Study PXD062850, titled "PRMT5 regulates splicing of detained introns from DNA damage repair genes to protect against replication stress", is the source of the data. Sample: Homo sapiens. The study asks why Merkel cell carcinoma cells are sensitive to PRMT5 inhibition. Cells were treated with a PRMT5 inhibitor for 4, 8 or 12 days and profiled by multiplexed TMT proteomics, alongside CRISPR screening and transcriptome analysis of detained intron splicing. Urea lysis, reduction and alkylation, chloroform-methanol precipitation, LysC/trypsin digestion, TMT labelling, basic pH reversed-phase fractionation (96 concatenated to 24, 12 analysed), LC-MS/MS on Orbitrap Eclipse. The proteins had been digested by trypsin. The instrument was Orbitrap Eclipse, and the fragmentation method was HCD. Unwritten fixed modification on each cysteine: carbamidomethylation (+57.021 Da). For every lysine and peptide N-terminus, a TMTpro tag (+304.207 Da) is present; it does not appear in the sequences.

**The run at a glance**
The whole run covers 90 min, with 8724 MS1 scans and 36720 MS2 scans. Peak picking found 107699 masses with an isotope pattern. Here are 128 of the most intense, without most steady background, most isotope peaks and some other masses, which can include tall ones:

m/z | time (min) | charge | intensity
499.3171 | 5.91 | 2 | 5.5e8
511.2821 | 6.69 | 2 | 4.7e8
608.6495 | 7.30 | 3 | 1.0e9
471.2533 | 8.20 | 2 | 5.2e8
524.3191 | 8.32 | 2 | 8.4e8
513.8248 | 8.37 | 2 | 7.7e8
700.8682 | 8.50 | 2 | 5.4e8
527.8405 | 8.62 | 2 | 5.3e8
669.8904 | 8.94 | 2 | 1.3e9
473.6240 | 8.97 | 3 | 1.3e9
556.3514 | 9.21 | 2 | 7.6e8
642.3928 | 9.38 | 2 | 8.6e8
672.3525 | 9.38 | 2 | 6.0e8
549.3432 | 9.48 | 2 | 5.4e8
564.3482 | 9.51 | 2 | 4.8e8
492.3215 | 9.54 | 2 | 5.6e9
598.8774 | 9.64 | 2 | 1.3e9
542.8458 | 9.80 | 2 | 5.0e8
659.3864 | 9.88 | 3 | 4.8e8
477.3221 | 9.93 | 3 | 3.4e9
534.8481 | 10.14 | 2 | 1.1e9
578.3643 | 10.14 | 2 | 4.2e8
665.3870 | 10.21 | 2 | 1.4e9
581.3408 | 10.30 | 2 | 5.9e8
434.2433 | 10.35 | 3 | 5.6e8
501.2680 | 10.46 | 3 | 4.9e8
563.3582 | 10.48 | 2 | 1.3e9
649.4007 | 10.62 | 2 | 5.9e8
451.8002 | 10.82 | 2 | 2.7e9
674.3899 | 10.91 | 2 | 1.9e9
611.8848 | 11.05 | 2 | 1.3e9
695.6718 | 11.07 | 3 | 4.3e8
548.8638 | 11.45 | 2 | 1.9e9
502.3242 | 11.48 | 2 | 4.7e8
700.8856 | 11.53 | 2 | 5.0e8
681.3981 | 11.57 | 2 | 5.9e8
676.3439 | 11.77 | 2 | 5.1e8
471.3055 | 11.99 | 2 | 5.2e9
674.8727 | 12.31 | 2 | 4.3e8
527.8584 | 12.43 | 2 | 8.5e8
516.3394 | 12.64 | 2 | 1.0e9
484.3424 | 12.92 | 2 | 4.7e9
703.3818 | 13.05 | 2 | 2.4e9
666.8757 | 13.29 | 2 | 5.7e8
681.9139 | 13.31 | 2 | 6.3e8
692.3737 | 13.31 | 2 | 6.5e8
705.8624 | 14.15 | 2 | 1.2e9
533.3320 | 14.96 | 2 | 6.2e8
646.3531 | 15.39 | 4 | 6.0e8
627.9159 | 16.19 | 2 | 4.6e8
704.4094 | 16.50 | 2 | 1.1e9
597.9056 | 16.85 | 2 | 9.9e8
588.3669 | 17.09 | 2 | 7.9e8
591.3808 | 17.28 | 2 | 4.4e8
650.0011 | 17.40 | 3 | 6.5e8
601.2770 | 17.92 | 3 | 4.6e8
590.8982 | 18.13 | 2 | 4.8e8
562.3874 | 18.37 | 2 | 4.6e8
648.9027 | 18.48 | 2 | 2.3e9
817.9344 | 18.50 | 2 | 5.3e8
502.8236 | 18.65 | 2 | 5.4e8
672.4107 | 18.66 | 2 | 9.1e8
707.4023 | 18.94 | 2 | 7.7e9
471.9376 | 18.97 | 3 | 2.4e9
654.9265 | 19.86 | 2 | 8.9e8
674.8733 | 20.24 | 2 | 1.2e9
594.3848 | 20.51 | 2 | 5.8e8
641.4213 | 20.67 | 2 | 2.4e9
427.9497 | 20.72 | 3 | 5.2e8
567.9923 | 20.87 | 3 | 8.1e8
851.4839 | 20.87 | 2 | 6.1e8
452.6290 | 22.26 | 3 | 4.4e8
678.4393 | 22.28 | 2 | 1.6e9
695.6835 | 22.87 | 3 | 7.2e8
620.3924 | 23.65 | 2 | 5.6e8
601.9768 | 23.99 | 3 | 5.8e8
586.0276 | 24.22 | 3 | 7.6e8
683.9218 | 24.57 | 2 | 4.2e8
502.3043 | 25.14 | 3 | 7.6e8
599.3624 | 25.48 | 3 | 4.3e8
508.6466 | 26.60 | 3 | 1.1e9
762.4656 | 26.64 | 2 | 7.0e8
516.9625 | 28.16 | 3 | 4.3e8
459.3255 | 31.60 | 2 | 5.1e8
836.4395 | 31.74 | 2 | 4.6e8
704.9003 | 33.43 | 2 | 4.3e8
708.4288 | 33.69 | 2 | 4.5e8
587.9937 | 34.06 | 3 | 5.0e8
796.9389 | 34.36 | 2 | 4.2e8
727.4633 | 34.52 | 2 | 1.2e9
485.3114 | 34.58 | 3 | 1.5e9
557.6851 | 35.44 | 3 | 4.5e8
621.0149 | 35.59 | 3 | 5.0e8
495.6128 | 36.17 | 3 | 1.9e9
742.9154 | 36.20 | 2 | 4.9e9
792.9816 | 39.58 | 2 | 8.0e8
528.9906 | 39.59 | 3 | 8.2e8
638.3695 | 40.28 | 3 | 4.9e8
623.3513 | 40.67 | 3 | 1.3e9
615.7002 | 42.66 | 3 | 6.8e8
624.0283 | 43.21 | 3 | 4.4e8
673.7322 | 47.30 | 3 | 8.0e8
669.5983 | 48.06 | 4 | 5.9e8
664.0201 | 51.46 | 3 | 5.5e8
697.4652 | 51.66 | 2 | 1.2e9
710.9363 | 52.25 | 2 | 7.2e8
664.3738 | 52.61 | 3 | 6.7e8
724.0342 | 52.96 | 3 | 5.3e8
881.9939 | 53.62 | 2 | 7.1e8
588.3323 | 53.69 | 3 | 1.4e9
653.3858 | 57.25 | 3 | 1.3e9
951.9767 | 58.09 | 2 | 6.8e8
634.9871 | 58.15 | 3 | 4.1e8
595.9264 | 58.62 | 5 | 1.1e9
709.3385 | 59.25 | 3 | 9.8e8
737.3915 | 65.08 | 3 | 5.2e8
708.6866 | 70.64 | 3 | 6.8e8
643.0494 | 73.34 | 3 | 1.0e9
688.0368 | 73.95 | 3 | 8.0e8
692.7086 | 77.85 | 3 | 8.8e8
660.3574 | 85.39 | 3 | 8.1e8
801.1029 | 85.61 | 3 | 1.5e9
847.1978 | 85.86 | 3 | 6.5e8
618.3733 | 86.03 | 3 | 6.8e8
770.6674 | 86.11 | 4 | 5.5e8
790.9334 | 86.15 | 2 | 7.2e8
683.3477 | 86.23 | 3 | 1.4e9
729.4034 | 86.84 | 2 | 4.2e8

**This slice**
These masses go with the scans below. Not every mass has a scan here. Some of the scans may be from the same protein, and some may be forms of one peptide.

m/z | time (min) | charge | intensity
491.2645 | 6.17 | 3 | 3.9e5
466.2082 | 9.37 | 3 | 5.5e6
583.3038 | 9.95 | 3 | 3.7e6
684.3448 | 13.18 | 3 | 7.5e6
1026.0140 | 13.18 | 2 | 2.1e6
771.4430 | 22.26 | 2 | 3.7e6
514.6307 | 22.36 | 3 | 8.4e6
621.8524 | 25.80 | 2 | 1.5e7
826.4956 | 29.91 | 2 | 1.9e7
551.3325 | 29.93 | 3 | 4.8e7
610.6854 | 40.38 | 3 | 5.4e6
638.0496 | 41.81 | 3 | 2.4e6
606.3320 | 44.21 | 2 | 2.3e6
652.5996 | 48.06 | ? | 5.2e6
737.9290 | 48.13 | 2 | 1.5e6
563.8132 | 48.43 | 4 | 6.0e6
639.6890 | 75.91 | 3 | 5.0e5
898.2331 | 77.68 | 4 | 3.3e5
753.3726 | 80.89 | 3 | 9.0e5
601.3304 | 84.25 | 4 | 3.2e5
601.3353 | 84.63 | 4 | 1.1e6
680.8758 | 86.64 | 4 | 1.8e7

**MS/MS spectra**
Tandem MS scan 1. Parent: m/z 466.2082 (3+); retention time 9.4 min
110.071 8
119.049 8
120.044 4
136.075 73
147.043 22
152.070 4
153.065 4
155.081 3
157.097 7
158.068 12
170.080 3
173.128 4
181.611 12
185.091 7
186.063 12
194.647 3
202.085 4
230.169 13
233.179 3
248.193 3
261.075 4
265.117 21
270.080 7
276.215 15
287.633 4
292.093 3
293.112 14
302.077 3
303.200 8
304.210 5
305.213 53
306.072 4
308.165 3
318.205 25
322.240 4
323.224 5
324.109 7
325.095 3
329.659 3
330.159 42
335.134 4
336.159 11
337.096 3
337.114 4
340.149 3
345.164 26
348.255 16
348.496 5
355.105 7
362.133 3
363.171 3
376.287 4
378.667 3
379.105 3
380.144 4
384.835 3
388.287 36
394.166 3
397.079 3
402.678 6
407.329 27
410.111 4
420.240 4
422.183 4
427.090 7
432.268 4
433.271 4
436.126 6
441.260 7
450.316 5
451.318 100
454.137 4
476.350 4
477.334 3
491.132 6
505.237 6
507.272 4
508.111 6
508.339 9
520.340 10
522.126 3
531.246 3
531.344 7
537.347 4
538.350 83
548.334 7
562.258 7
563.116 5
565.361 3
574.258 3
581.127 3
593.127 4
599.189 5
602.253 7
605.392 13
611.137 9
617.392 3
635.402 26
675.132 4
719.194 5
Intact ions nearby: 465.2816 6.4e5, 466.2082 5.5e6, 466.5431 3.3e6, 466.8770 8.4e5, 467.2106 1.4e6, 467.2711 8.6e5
Annotation: -
Likeliest peptide: no confident match

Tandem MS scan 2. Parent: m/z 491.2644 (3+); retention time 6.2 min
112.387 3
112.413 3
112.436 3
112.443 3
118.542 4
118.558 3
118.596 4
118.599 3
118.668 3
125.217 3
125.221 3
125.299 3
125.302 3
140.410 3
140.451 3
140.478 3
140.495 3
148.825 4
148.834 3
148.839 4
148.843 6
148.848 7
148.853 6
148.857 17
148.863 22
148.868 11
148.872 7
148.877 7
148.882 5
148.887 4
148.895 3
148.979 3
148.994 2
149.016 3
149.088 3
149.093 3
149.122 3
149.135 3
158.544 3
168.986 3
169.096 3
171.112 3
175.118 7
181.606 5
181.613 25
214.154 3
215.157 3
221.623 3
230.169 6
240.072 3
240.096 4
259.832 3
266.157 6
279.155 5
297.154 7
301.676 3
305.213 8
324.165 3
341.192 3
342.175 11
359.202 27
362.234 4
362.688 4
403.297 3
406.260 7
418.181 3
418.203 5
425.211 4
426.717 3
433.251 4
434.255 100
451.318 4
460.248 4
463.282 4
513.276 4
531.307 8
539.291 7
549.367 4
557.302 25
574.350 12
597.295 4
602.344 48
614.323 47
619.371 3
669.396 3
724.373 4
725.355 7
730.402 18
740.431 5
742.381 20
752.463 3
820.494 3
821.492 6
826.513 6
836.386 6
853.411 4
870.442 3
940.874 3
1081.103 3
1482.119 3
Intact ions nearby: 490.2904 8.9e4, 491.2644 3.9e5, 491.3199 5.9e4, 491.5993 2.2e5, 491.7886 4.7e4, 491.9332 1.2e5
Annotation: 175.118 -> y1+; 359.202 -> y3+; 460.248 -> y4+; 557.302 -> y5+; 279.155 -> y5++; 614.323 -> y6+; 742.381 -> y7+; 870.442 -> y8+; 434.255 -> b1+; 531.307 -> b2+; 602.344 -> b3+; 730.402 -> b4+; 341.192 -> y3-H2O+; 342.175 -> y3-NH3+; 221.623 -> y4-H2O++; 539.291 -> y5-H2O+; 597.295 -> y6-NH3+; 724.373 -> y7-H2O+; 725.355 -> y7-NH3+; 362.688 -> y7-H2O++; 853.411 -> y8-NH3+; 426.717 -> y8-H2O++; 406.260 -> a1+; 574.350 -> a3+; 169.096 -> int(PA); 297.154 -> int(PAQ); 425.211 -> int(PAQQ); 305.213 -> tag ion
Likeliest peptide: EPAQQGPTPSR, 99%

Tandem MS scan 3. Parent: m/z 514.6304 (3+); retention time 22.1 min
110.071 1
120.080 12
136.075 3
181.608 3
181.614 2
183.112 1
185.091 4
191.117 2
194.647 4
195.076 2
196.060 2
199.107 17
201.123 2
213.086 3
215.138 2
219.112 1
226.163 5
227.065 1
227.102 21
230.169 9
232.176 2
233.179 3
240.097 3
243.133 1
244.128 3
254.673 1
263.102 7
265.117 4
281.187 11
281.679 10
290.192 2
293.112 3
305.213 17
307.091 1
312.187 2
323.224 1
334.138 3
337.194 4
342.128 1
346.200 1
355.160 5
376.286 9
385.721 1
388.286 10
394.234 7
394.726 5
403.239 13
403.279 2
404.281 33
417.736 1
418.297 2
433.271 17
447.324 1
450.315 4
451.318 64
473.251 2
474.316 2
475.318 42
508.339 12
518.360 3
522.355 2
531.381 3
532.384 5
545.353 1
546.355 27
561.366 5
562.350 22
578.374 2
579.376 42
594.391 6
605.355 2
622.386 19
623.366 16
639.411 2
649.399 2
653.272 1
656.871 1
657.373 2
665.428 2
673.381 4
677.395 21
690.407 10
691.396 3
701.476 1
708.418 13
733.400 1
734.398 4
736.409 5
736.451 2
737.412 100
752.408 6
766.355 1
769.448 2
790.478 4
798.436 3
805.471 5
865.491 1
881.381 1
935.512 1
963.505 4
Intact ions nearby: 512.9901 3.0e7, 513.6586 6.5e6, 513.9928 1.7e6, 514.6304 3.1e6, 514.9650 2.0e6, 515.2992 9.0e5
Annotation: 451.318 -> y1+; 226.163 -> y1++; 579.376 -> y2+; 290.192 -> y2++; 708.418 -> y3+; 805.471 -> y4+; 403.239 -> y4++; 404.281 -> b1+; 475.318 -> b2+; 622.386 -> b3+; 737.412 -> b4+; 963.505 -> b6+; 561.366 -> y2-H2O+; 562.350 -> y2-NH3+; 281.679 -> y2-NH3++; 690.407 -> y3-H2O+; 691.396 -> y3-NH3+; 346.200 -> y3-NH3++; 394.234 -> y4-H2O++; 394.726 -> y4-NH3++; 376.286 -> a1+; 447.324 -> a2+; 594.391 -> a3+; 935.512 -> a6+; 185.091 -> int(DP-CO); 191.117 -> int(AF-CO); 199.107 -> int(PE-CO); 213.086 -> int(DP); 219.112 -> int(AF); 227.102 -> int(PE); 263.102 -> int(FD); 334.138 -> int(AFD); 342.128 -> int(DPE); 355.160 -> int(PEQ); 120.080 -> imm. F; 305.213 -> tag ion
Likeliest peptide: VAFDPEQK, 99%

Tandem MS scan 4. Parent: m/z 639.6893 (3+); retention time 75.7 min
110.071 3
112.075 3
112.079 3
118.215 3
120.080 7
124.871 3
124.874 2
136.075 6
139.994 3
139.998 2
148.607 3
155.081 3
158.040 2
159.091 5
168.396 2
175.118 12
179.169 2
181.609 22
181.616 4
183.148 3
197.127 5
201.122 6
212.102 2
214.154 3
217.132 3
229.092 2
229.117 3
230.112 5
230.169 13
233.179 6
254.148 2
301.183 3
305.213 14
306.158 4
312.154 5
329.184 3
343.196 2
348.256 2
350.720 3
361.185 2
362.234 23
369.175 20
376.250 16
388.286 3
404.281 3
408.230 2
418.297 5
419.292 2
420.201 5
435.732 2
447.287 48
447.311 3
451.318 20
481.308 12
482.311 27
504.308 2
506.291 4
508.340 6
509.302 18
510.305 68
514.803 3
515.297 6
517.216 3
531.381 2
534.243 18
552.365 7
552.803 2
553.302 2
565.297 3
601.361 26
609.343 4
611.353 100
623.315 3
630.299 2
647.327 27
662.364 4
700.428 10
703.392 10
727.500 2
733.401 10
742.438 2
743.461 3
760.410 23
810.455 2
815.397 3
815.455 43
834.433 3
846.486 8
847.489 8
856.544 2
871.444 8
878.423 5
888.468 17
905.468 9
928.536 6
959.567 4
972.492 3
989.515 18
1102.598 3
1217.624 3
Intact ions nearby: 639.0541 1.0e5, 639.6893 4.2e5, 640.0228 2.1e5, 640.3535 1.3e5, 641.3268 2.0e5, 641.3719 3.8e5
Annotation: 175.118 -> y1+; 306.158 -> y2+; 420.201 -> y3+; 534.243 -> y4+; 647.327 -> y5+; 760.410 -> y6+; 888.468 -> y7+; 989.515 -> y8+; 1102.598 -> y9+; 1217.624 -> y10+; 376.250 -> b1+; 447.287 -> b2+; 601.361 -> b4+; 700.428 -> b5+; 815.455 -> b6+; 928.536 -> b7+; 517.216 -> y4-NH3+; 630.299 -> y5-NH3+; 871.444 -> y7-NH3+; 972.492 -> y8-NH3+; 348.256 -> a1+; 419.292 -> a2+; 254.148 -> int(PGV); 343.196 -> int(LTQ); 369.175 -> int(PGVD); 305.213 -> tag ion
Likeliest peptide: AAPGVDLTQLLNNMR, 99%

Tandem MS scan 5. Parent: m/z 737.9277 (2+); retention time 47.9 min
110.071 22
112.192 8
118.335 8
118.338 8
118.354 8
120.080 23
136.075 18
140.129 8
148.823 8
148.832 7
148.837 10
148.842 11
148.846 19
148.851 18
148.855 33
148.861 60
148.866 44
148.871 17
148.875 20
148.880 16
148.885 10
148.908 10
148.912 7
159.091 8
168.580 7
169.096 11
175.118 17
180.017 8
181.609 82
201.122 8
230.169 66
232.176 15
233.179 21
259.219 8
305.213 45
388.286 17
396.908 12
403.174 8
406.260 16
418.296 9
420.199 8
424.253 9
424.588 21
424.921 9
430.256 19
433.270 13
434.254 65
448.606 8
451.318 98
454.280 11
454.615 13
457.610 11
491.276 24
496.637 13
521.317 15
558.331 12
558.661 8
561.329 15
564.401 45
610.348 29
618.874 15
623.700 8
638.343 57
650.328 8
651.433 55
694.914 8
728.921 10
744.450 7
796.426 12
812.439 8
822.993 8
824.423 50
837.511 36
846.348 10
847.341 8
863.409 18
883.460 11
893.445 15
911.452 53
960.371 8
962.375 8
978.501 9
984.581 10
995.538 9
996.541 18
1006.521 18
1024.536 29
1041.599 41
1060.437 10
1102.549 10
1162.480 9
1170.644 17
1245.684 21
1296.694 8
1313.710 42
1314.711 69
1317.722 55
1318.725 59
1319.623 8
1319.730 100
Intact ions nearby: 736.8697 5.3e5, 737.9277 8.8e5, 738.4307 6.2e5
Annotation: 451.318 -> y1+; 564.401 -> y2+; 651.433 -> y3+; 837.511 -> y4+; 984.581 -> y5+; 1041.599 -> y6+; 434.254 -> b1+; 491.276 -> b2+; 638.343 -> b3+; 824.423 -> b4+; 911.452 -> b5+; 1024.536 -> b6+; 893.445 -> b5-H2O+; 1006.521 -> b6-H2O+; 406.260 -> a1+; 610.348 -> a3+; 796.426 -> a4+; 883.460 -> a5+; 996.541 -> a6+; 728.921 -> precursor-H2O++; 120.080 -> imm. F; 159.091 -> imm. W; 305.213 -> tag ion
Likeliest peptide: EGFWSLK, 99%

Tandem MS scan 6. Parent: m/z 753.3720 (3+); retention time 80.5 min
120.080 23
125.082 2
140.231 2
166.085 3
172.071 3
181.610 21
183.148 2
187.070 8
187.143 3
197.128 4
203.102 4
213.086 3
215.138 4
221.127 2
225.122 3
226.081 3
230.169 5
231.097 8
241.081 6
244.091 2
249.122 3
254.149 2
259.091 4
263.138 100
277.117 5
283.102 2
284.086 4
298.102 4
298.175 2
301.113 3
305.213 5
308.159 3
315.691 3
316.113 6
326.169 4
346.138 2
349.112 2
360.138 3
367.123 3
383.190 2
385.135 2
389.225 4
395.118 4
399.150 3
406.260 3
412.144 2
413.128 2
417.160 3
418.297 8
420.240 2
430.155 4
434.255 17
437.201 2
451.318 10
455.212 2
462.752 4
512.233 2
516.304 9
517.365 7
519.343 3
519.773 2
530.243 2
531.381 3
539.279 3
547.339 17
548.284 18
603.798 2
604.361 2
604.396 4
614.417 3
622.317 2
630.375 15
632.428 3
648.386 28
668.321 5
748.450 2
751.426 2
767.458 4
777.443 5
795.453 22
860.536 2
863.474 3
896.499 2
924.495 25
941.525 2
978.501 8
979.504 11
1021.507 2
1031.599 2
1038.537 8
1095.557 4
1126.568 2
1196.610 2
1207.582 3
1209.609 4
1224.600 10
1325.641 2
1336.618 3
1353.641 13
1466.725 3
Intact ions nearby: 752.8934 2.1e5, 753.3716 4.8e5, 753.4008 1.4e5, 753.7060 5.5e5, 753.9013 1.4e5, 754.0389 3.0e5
Annotation: 166.085 -> y1+; 263.138 -> y2+; 434.255 -> b1+; 547.339 -> b2+; 648.386 -> b3+; 795.453 -> b4+; 924.495 -> b5+; 1038.537 -> b6+; 1095.557 -> b7+; 1224.600 -> b8+; 1353.641 -> b9+; 1466.725 -> b10+; 630.375 -> b3-H2O+; 777.443 -> b4-H2O+; 1021.507 -> b6-NH3+; 1207.582 -> b8-NH3+; 1336.618 -> b9-NH3+; 406.260 -> a1+; 519.343 -> a2+; 767.458 -> a4+; 896.499 -> a5+; 1196.610 -> a8+; 1325.641 -> a9+; 172.071 -> int(NG); 187.070 -> int(GE); 187.143 -> int(IT-CO); 197.128 -> int(IT-H2O); 203.102 -> int(TE-CO); 213.086 -> int(TE-H2O); 215.138 -> int(IT); 221.127 -> int(TF-CO); 226.081 -> int(EN-H2O); 231.097 -> int(TE); 241.081 -> int(EE-H2O); 244.091 -> int(EN); 249.122 -> int(TF); 259.091 -> int(EE); 277.117 -> int(FE); 283.102 -> int(ENG-H2O); 298.102 -> int(GEE-H2O); 301.113 -> int(ENG); 316.113 -> int(GEE); 360.138 -> int(TEE); 417.160 -> int(TEEG); 430.155 -> int(ENGE); 120.080 -> imm. F; 305.213 -> tag ion
Likeliest peptide: EITFENGEELTEEGLPF, 99%

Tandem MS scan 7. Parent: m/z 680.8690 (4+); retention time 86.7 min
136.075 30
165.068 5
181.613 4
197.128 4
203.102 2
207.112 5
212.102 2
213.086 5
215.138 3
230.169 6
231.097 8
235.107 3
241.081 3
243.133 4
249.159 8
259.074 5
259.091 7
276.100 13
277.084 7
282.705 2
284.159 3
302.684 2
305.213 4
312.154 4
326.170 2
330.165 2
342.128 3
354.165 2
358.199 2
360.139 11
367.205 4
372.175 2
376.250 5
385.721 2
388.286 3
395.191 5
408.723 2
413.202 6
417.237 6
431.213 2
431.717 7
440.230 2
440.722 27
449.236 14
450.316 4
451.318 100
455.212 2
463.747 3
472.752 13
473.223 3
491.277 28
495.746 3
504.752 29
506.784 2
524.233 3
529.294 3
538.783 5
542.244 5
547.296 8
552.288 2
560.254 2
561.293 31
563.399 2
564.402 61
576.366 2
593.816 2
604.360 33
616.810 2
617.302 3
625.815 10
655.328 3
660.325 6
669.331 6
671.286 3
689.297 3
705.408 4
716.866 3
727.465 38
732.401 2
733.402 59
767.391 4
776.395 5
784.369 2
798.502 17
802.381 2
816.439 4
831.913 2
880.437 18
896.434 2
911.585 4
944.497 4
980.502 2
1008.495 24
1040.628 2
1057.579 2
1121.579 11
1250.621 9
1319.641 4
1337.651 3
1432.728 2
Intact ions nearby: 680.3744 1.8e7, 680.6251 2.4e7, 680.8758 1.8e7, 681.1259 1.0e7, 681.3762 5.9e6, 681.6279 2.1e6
Annotation: 451.318 -> y1+; 564.402 -> y2+; 282.705 -> y2++; 727.465 -> y3+; 798.502 -> y4+; 911.585 -> y5+; 1040.628 -> y6+; 376.250 -> b1+; 491.277 -> b2+; 604.360 -> b3+; 733.402 -> b4+; 880.437 -> b5+; 1008.495 -> b6+; 1121.579 -> b7+; 1250.621 -> b8+; 1337.651 -> b9+; 816.439 -> b5-CH4SO+; 944.497 -> b6-CH4SO+; 1057.579 -> b7-CH4SO+; 1319.641 -> b9-H2O+; 1432.728 -> b10-H2O+; 576.366 -> a3+; 705.408 -> a4+; 980.502 -> a6+; 197.128 -> int(LT-H2O); 203.102 -> int(TE-CO); 207.112 -> int(AY-CO); 213.086 -> int(TE-H2O); 215.138 -> int(LT); 231.097 -> int(TE); 235.107 -> int(AY); 241.081 -> int(EE-H2O); 243.133 -> int(LE); 259.074 -> int(EM(ox)-H2O); 259.091 -> int(EE); 276.100 -> int(M(ox)Q); 277.084 -> int(EM(ox)); 312.154 -> int(IES-H2O); 330.165 -> int(IES); 342.128 -> int(TEE-H2O); 354.165 -> int(EEL-H2O); 360.139 -> int(TEE); 372.175 -> int(EEL); 431.213 -> int(ESLT); 473.223 -> int(LTEE); 136.075 -> imm. Y; 305.213 -> tag ion
Likeliest peptide: ADLEM(ox)QIESLTEELAYLK, 99%

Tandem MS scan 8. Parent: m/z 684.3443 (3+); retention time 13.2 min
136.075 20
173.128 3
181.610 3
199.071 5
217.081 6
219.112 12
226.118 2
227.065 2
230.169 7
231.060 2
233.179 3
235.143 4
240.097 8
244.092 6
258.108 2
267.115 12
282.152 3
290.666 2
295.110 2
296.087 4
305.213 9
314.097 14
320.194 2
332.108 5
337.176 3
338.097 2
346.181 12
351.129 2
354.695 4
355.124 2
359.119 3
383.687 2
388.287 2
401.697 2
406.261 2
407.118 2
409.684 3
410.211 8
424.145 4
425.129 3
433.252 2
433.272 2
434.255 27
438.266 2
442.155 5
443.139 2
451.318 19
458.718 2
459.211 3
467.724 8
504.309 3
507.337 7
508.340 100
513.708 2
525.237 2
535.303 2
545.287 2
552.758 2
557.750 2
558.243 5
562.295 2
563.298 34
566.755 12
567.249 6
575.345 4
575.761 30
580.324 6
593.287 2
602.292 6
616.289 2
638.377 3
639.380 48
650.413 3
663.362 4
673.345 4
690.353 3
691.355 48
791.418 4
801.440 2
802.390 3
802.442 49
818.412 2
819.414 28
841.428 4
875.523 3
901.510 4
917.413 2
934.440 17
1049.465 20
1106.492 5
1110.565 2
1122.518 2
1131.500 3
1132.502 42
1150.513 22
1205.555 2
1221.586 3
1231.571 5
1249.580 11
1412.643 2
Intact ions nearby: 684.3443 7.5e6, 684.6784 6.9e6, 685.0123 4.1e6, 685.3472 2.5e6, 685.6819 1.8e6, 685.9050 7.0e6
Annotation: 451.318 -> y1+; 508.340 -> y2+; 639.380 -> y3+; 320.194 -> y3++; 802.442 -> y4+; 901.510 -> y5+; 434.255 -> b1+; 563.298 -> b2+; 691.355 -> b3+; 819.414 -> b4+; 934.440 -> b5+; 1049.465 -> b6+; 1150.513 -> b7+; 1249.580 -> b8+; 1412.643 -> b9+; 545.287 -> b2-H2O+; 673.345 -> b3-H2O+; 802.390 -> b4-NH3+; 917.413 -> b5-NH3+; 1132.502 -> b7-H2O+; 1231.571 -> b8-H2O+; 406.261 -> a1+; 535.303 -> a2+; 663.362 -> a3+; 791.418 -> a4+; 1122.518 -> a7+; 1221.586 -> a8+; 199.071 -> int(DT-H2O); 217.081 -> int(DT); 231.060 -> int(DD); 240.097 -> int(EQ-H2O); 244.092 -> int(QD); 258.108 -> int(EQ); 267.115 -> int(YM-CO); 295.110 -> int(YM); 314.097 -> int(DDT-H2O); 332.108 -> int(DDT); 359.119 -> int(QDD); 136.075 -> imm. Y; 305.213 -> tag ion
Likeliest peptide: EEQQDDTVYMGK, 99%

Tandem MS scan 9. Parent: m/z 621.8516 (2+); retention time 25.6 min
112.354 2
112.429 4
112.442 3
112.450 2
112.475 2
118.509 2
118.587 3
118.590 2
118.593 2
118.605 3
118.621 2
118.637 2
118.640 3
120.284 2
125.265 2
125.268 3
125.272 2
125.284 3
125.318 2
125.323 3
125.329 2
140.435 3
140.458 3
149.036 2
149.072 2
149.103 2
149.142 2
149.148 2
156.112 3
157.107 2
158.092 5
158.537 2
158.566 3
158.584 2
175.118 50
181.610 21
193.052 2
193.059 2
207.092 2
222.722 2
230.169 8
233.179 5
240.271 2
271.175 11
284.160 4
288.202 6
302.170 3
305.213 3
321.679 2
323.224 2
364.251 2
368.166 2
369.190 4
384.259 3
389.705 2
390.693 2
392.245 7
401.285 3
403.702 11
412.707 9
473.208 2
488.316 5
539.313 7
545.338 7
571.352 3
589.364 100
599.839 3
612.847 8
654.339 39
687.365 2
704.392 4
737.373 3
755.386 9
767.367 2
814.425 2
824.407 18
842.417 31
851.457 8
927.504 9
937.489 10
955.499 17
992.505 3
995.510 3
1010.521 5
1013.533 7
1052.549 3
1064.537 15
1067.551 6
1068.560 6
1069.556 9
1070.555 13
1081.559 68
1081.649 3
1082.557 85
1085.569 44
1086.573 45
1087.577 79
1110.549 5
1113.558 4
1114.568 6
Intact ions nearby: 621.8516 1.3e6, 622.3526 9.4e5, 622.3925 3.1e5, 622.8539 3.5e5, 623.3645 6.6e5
Annotation: 175.118 -> y1+; 288.202 -> y2+; 401.285 -> y3+; 488.316 -> y4+; 589.364 -> y5+; 704.392 -> y6+; 851.457 -> y7+; 392.245 -> b1+; 539.313 -> b2+; 654.339 -> b3+; 755.386 -> b4+; 842.417 -> b5+; 955.499 -> b6+; 157.107 -> y1-H2O+; 158.092 -> y1-NH3+; 271.175 -> y2-NH3+; 384.259 -> y3-NH3+; 571.352 -> y5-H2O+; 687.365 -> y6-NH3+; 737.373 -> b4-H2O+; 824.407 -> b5-H2O+; 937.489 -> b6-H2O+; 364.251 -> a1+; 814.425 -> a5+; 927.504 -> a6+; 612.847 -> precursor-H2O++; 284.160 -> int(TSL-H2O); 302.170 -> int(TSL); 305.213 -> tag ion
Likeliest peptide: SFDTSLIR, 99%

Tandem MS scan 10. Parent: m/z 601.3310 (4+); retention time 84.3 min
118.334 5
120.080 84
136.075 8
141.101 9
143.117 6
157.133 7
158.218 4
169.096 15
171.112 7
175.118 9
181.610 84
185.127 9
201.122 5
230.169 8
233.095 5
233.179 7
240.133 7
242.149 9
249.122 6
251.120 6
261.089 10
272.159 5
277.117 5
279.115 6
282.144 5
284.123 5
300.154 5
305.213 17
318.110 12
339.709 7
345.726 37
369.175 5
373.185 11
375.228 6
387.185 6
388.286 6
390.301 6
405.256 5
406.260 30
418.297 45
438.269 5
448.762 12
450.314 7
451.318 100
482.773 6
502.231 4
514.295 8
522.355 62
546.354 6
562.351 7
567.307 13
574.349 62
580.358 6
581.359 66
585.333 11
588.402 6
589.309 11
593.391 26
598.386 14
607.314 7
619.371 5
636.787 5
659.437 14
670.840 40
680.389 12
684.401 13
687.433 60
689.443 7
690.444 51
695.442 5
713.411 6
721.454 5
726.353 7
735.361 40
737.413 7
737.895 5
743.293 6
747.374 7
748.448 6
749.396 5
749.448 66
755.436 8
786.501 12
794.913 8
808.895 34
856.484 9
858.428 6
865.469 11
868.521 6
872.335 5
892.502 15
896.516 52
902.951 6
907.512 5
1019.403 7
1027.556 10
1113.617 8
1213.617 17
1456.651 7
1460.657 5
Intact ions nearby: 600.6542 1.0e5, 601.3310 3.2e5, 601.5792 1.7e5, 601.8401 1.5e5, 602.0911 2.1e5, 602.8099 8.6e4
Annotation: 451.318 -> y1+; 522.355 -> y2+; 593.391 -> y3+; 690.444 -> y4+; 345.726 -> y4++; 892.502 -> y6+; 418.297 -> b1+; 581.359 -> b2+; 749.448 -> b4+; 896.516 -> b5+; 1027.556 -> b6+; 1213.617 -> b8+; 390.301 -> a1+; 721.454 -> a4+; 868.521 -> a5+; 141.101 -> int(PA-CO); 143.117 -> int(GI-CO); 157.133 -> int(IA-CO); 169.096 -> int(PA); 171.112 -> int(GI); 185.127 -> int(IA); 201.122 -> int(LS); 233.095 -> int(ME-CO); 240.133 -> int(PAA); 242.149 -> int(GIA); 251.120 -> int(FM-CO); 261.089 -> int(ME); 272.159 -> int(ALS); 279.115 -> int(FM); 282.144 -> int(EGI-H2O); 284.123 -> int(DPA); 300.154 -> int(EGI); 318.110 -> int(MEG); 387.185 -> int(ALSD); 120.080 -> imm. F; 136.075 -> imm. Y; 305.213 -> tag ion
Likeliest peptide: LYPAFMEGIALSDPAAK, 90%

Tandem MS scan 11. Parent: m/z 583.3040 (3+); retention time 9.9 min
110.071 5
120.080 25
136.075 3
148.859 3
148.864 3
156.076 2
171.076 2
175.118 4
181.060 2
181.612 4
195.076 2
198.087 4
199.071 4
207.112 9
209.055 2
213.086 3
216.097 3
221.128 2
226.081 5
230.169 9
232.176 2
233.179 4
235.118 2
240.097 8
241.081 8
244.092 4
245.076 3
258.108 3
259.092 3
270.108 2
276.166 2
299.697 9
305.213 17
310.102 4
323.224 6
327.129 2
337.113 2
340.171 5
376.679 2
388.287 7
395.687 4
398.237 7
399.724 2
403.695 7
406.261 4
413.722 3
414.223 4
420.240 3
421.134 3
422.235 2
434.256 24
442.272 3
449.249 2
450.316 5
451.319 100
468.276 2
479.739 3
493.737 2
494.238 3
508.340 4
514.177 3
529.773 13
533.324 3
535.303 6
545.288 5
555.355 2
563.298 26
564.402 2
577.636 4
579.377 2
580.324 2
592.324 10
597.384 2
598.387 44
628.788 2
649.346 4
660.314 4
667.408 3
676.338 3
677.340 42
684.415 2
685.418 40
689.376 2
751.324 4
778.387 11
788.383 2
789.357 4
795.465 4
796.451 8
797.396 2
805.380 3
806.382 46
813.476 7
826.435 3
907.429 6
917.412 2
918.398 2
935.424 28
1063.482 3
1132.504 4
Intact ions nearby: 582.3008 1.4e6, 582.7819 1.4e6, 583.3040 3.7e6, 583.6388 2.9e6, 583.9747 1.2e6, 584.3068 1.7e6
Annotation: 451.319 -> y1+; 598.387 -> y2+; 299.697 -> y2++; 685.418 -> y3+; 813.476 -> y4+; 434.256 -> b1+; 563.298 -> b2+; 677.340 -> b3+; 806.382 -> b4+; 935.424 -> b5+; 1063.482 -> b6+; 667.408 -> y3-H2O+; 795.465 -> y4-H2O+; 796.451 -> y4-NH3+; 398.237 -> y4-H2O++; 545.288 -> b2-H2O+; 660.314 -> b3-NH3+; 789.357 -> b4-NH3+; 917.412 -> b5-H2O+; 918.398 -> b5-NH3+; 1132.504 -> b7-H2O+; 406.261 -> a1+; 535.303 -> a2+; 649.346 -> a3+; 778.387 -> a4+; 907.429 -> a5+; 198.087 -> int(QS-H2O); 216.097 -> int(QS); 226.081 -> int(EN-H2O); 240.097 -> int(EQ-H2O); 241.081 -> int(EE-H2O); 244.092 -> int(EN); 258.108 -> int(EQ); 259.092 -> int(EE); 120.080 -> imm. F; 305.213 -> tag ion
Likeliest peptide: EENEEQSFK, 99%

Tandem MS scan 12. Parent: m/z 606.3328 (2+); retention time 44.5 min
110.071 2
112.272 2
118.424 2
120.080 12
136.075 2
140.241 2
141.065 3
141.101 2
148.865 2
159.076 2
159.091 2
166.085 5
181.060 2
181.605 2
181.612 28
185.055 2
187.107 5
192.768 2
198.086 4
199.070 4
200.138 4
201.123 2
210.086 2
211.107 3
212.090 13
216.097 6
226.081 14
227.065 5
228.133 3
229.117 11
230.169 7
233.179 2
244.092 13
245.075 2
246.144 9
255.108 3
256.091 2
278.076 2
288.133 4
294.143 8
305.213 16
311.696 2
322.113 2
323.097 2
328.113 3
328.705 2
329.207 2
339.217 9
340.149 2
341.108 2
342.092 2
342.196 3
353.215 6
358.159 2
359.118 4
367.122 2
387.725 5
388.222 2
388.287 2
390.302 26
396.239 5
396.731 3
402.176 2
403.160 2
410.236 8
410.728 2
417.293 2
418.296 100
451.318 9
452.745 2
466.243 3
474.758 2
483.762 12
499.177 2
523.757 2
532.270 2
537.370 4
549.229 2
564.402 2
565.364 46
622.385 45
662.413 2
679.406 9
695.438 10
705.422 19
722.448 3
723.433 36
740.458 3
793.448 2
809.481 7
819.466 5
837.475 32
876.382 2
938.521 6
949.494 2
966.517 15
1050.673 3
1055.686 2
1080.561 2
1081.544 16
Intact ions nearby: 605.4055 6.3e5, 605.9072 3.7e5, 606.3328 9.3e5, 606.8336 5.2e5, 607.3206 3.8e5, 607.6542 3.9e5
Annotation: 246.144 -> y2+; 418.296 -> b1+; 565.364 -> b2+; 622.385 -> b3+; 723.433 -> b4+; 837.475 -> b5+; 966.517 -> b6+; 1080.561 -> b7+; 228.133 -> y2-H2O+; 229.117 -> y2-NH3+; 358.159 -> y3-NH3+; 705.422 -> b4-H2O+; 819.466 -> b5-H2O+; 949.494 -> b6-NH3+; 390.302 -> a1+; 537.370 -> a2+; 695.438 -> a4+; 809.481 -> a5+; 938.521 -> a6+; 141.065 -> int(GT-H2O); 159.076 -> int(GT); 198.086 -> int(TN-H2O); 216.097 -> int(TN); 226.081 -> int(NE-H2O); 244.092 -> int(NE); 120.080 -> imm. F; 305.213 -> tag ion
Likeliest peptide: IFGTNENL, 99%

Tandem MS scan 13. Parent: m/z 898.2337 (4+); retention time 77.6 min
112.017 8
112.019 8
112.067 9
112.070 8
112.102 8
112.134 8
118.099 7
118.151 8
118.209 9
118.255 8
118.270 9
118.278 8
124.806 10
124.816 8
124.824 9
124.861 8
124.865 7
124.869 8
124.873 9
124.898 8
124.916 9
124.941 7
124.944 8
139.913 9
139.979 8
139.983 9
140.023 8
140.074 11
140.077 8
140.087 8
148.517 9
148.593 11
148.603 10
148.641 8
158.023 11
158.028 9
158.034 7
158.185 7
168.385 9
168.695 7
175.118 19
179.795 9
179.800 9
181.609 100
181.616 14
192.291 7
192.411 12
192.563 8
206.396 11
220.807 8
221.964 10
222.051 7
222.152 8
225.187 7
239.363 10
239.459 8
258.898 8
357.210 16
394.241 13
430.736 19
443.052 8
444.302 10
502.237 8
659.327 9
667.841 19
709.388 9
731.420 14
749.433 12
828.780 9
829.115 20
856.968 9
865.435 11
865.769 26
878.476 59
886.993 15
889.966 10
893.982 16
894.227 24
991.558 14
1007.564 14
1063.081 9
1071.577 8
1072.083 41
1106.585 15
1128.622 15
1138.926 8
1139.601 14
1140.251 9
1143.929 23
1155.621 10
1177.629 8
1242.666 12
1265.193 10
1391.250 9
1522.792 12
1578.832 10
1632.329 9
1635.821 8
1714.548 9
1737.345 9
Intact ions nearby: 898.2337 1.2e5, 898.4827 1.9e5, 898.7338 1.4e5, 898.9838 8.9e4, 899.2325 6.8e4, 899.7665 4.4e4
Annotation: 175.118 -> y1+; 444.302 -> y3+; 394.241 -> y6++; 886.993 -> y12++; 1007.564 -> y14++; 1072.083 -> y15++; 1128.622 -> y16++; 1242.666 -> y18++; 828.780 -> y18+++; 1578.832 -> y24++; 749.433 -> b4+; 878.476 -> b5+; 991.558 -> b6+; 1106.585 -> b7+; 1063.081 -> y15-H2O++; 731.420 -> b4-H2O+; 893.982 -> precursor-NH3++++; 829.115 -> y18+++ isotope; 894.227 -> precursor-NH3++++ isotope
Likeliest peptide: ELTTEIDNNIEQISSYKSEITELRR, 99%

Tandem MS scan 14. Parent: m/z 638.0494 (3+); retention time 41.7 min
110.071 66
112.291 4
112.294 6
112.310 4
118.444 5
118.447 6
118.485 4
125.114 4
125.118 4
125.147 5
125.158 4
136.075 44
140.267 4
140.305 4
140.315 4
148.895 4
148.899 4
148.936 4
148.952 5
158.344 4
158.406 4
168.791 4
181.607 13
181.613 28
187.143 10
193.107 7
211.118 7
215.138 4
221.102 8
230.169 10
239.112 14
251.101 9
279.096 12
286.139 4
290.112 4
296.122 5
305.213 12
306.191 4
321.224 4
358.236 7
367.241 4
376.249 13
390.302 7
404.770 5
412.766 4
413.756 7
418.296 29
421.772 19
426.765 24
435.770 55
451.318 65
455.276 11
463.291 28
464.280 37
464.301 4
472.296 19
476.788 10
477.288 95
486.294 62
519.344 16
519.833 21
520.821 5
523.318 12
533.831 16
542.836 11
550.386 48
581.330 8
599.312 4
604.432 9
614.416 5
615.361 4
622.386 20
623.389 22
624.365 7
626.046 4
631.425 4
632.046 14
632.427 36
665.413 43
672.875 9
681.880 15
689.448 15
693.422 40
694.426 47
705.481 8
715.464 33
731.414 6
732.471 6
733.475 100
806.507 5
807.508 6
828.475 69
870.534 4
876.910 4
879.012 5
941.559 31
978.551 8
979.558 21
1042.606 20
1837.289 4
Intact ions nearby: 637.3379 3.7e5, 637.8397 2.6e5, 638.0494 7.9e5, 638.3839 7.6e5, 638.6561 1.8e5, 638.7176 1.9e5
Annotation: 451.318 -> y1+; 550.386 -> y2+; 665.413 -> y3+; 828.475 -> y4+; 941.559 -> y5+; 1042.606 -> y6+; 418.296 -> b1+; 519.344 -> b2+; 632.427 -> b3+; 733.475 -> b4+; 870.534 -> b5+; 435.770 -> b5++; 486.294 -> b6++; 542.836 -> b7++; 624.365 -> b8++; 681.880 -> b9++; 731.414 -> b10++; 581.330 -> y7-H2O++; 614.416 -> b3-H2O+; 715.464 -> b4-H2O+; 426.765 -> b5-H2O++; 477.288 -> b6-H2O++; 533.831 -> b7-H2O++; 615.361 -> b8-H2O++; 672.875 -> b9-H2O++; 390.302 -> a1+; 604.432 -> a3+; 705.481 -> a4+; 632.046 -> precursor-H2O+++; 187.143 -> int(TL-CO); 211.118 -> int(TH-CO); 215.138 -> int(TL); 221.102 -> int(TH-H2O); 239.112 -> int(TH); 251.101 -> int(YD-CO); 279.096 -> int(YD); 110.071 -> imm. H; 136.075 -> imm. Y; 305.213 -> tag ion
Likeliest peptide: ITLTHTLYDVK, 99%

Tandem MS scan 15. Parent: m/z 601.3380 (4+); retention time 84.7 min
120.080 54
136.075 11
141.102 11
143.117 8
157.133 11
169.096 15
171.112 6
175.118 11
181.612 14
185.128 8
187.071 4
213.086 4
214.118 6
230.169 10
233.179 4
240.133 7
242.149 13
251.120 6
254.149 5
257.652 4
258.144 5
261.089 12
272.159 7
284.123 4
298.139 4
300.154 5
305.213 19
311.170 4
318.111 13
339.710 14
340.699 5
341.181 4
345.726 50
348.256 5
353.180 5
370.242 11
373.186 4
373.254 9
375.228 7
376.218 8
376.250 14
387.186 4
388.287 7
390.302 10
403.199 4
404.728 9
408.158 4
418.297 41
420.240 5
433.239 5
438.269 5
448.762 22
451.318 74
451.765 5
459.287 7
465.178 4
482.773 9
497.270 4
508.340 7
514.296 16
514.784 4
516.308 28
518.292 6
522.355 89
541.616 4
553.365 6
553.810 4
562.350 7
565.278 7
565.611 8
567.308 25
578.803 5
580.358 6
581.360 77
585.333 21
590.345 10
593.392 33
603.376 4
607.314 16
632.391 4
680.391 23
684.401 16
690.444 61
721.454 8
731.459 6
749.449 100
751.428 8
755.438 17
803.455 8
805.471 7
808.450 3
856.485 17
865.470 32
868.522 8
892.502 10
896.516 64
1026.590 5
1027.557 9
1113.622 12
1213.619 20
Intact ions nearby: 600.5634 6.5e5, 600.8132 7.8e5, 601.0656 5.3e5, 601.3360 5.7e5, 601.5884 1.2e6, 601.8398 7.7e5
Same precursor as scan 10 and at about the same time. Recurring here: that scan's b6+, b8+, y1+, y2+, y3+, y4+, y4++ and y6+.
Annotation: 451.318 -> y1+; 522.355 -> y2+; 593.392 -> y3+; 690.444 -> y4+; 345.726 -> y4++; 805.471 -> y5+; 892.502 -> y6+; 418.297 -> b1+; 581.360 -> b2+; 749.449 -> b4+; 896.516 -> b5+; 1027.557 -> b6+; 1213.619 -> b8+; 390.302 -> a1+; 553.365 -> a2+; 721.454 -> a4+; 868.522 -> a5+; 141.102 -> int(PA-CO); 143.117 -> int(GI-CO); 157.133 -> int(IA-CO); 169.096 -> int(PA); 171.112 -> int(GI); 185.128 -> int(IA); 187.071 -> int(EG); 213.086 -> int(DP); 240.133 -> int(PAA); 242.149 -> int(GIA); 254.149 -> int(ALS-H2O); 261.089 -> int(ME); 272.159 -> int(ALS); 284.123 -> int(DPA); 300.154 -> int(EGI); 318.111 -> int(MEG); 387.186 -> int(ALSD); 408.158 -> int(FME); 465.178 -> int(FMEG); 120.080 -> imm. F; 136.075 -> imm. Y; 305.213 -> tag ion
Likeliest peptide: LYPAFMEGIALSDPAAK, 99%

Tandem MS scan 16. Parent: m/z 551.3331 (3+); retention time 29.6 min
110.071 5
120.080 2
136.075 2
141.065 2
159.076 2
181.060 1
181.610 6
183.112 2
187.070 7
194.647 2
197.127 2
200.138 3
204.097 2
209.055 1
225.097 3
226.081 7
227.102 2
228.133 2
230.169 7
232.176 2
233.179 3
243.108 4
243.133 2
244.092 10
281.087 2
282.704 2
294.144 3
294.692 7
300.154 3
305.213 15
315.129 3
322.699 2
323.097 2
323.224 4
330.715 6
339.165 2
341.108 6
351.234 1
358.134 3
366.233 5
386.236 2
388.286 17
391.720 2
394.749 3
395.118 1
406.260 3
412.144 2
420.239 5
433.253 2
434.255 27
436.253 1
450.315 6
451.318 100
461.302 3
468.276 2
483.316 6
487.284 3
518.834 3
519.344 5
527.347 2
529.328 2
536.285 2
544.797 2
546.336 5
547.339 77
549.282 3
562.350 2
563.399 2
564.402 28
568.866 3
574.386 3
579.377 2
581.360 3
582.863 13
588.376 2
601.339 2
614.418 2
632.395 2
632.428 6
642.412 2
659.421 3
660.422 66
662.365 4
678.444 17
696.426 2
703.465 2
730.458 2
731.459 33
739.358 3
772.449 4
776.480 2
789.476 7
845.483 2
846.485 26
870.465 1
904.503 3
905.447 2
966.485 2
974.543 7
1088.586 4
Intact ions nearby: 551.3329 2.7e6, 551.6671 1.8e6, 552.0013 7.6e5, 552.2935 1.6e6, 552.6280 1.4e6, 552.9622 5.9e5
Annotation: 451.318 -> y1+; 564.402 -> y2+; 282.704 -> y2++; 678.444 -> y3+; 434.255 -> b1+; 547.339 -> b2+; 660.422 -> b3+; 731.459 -> b4+; 846.485 -> b5+; 974.543 -> b6+; 1088.586 -> b7+; 789.476 -> y4-NH3+; 904.503 -> y5-NH3+; 529.328 -> b2-H2O+; 642.412 -> b3-H2O+; 406.260 -> a1+; 519.344 -> a2+; 632.428 -> a3+; 703.465 -> a4+; 159.076 -> int(AD-CO); 187.070 -> int(AD); 200.138 -> int(NL-CO); 228.133 -> int(NL); 243.108 -> int(QN); 244.092 -> int(DQ); 300.154 -> int(LAD); 315.129 -> int(ADQ); 358.134 -> int(DQN); 305.213 -> tag ion
Likeliest peptide: ELLADQNLK, 99%

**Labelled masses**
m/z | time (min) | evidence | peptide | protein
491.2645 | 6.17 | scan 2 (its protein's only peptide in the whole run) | EPAQQGPTPSR | ARHGEF11 (rests on one peptide)
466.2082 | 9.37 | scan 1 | unassigned | -
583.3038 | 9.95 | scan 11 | EENEEQSFK | KIF13B
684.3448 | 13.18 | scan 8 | EEQQDDTVYMGK | DCTN1
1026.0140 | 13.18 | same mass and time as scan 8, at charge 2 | EEQQDDTVYMGK | DCTN1
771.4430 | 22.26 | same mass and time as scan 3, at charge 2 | VAFDPEQK | RRP1B
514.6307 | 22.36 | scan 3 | VAFDPEQK | RRP1B
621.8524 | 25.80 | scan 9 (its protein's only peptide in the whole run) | SFDTSLIR | ATP6AP2 (rests on one peptide)
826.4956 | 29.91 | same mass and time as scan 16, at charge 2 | ELLADQNLK | RRP1B
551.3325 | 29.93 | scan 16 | ELLADQNLK | RRP1B
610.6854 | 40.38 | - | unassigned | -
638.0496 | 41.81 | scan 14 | ITLTHTLYDVK | KIF13B
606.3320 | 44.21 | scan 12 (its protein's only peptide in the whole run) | IFGTNENL | SMIM27 (rests on one peptide)
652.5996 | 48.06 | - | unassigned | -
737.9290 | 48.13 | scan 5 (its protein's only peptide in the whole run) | EGFWSLK | SRCAP (rests on one peptide)
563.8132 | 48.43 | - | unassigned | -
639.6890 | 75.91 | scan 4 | AAPGVDLTQLLNNMR | KRT10 (or a close relative), a contaminant
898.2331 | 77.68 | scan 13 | ELTTEIDNNIEQISSYKSEITELRR | KRT10 (or a close relative), a contaminant
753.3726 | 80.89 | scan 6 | EITFENGEELTEEGLPF | ERP44
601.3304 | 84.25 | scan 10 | LYPAFMEGIALSDPAAK | ABR
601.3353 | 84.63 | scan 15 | LYPAFMEGIALSDPAAK | ABR
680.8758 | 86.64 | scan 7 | ADLEM(ox)QIESLTEELAYLK | KRT10 (or a close relative), a contaminant

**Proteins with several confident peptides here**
- Scans 3 and 16: 2 peptides of Ribosomal RNA processing protein 1 homolog B (RRP1B, Q14684). These scans cover residues 183-191 and 713-720 of its 758 residues.
- Scans 4, 7 and 13: 3 peptides of Keratin, type I cytoskeletal 10 (KRT10, P13645), a common contaminant. These scans cover residues 267-284, 308-322 and 346-370 of its 584 residues.
- Scans 11 and 14: 2 peptides of Kinesin-like protein KIF13B (KIF13B, Q9NQT8). These scans cover residues 137-145 and 228-238 of its 1826 residues.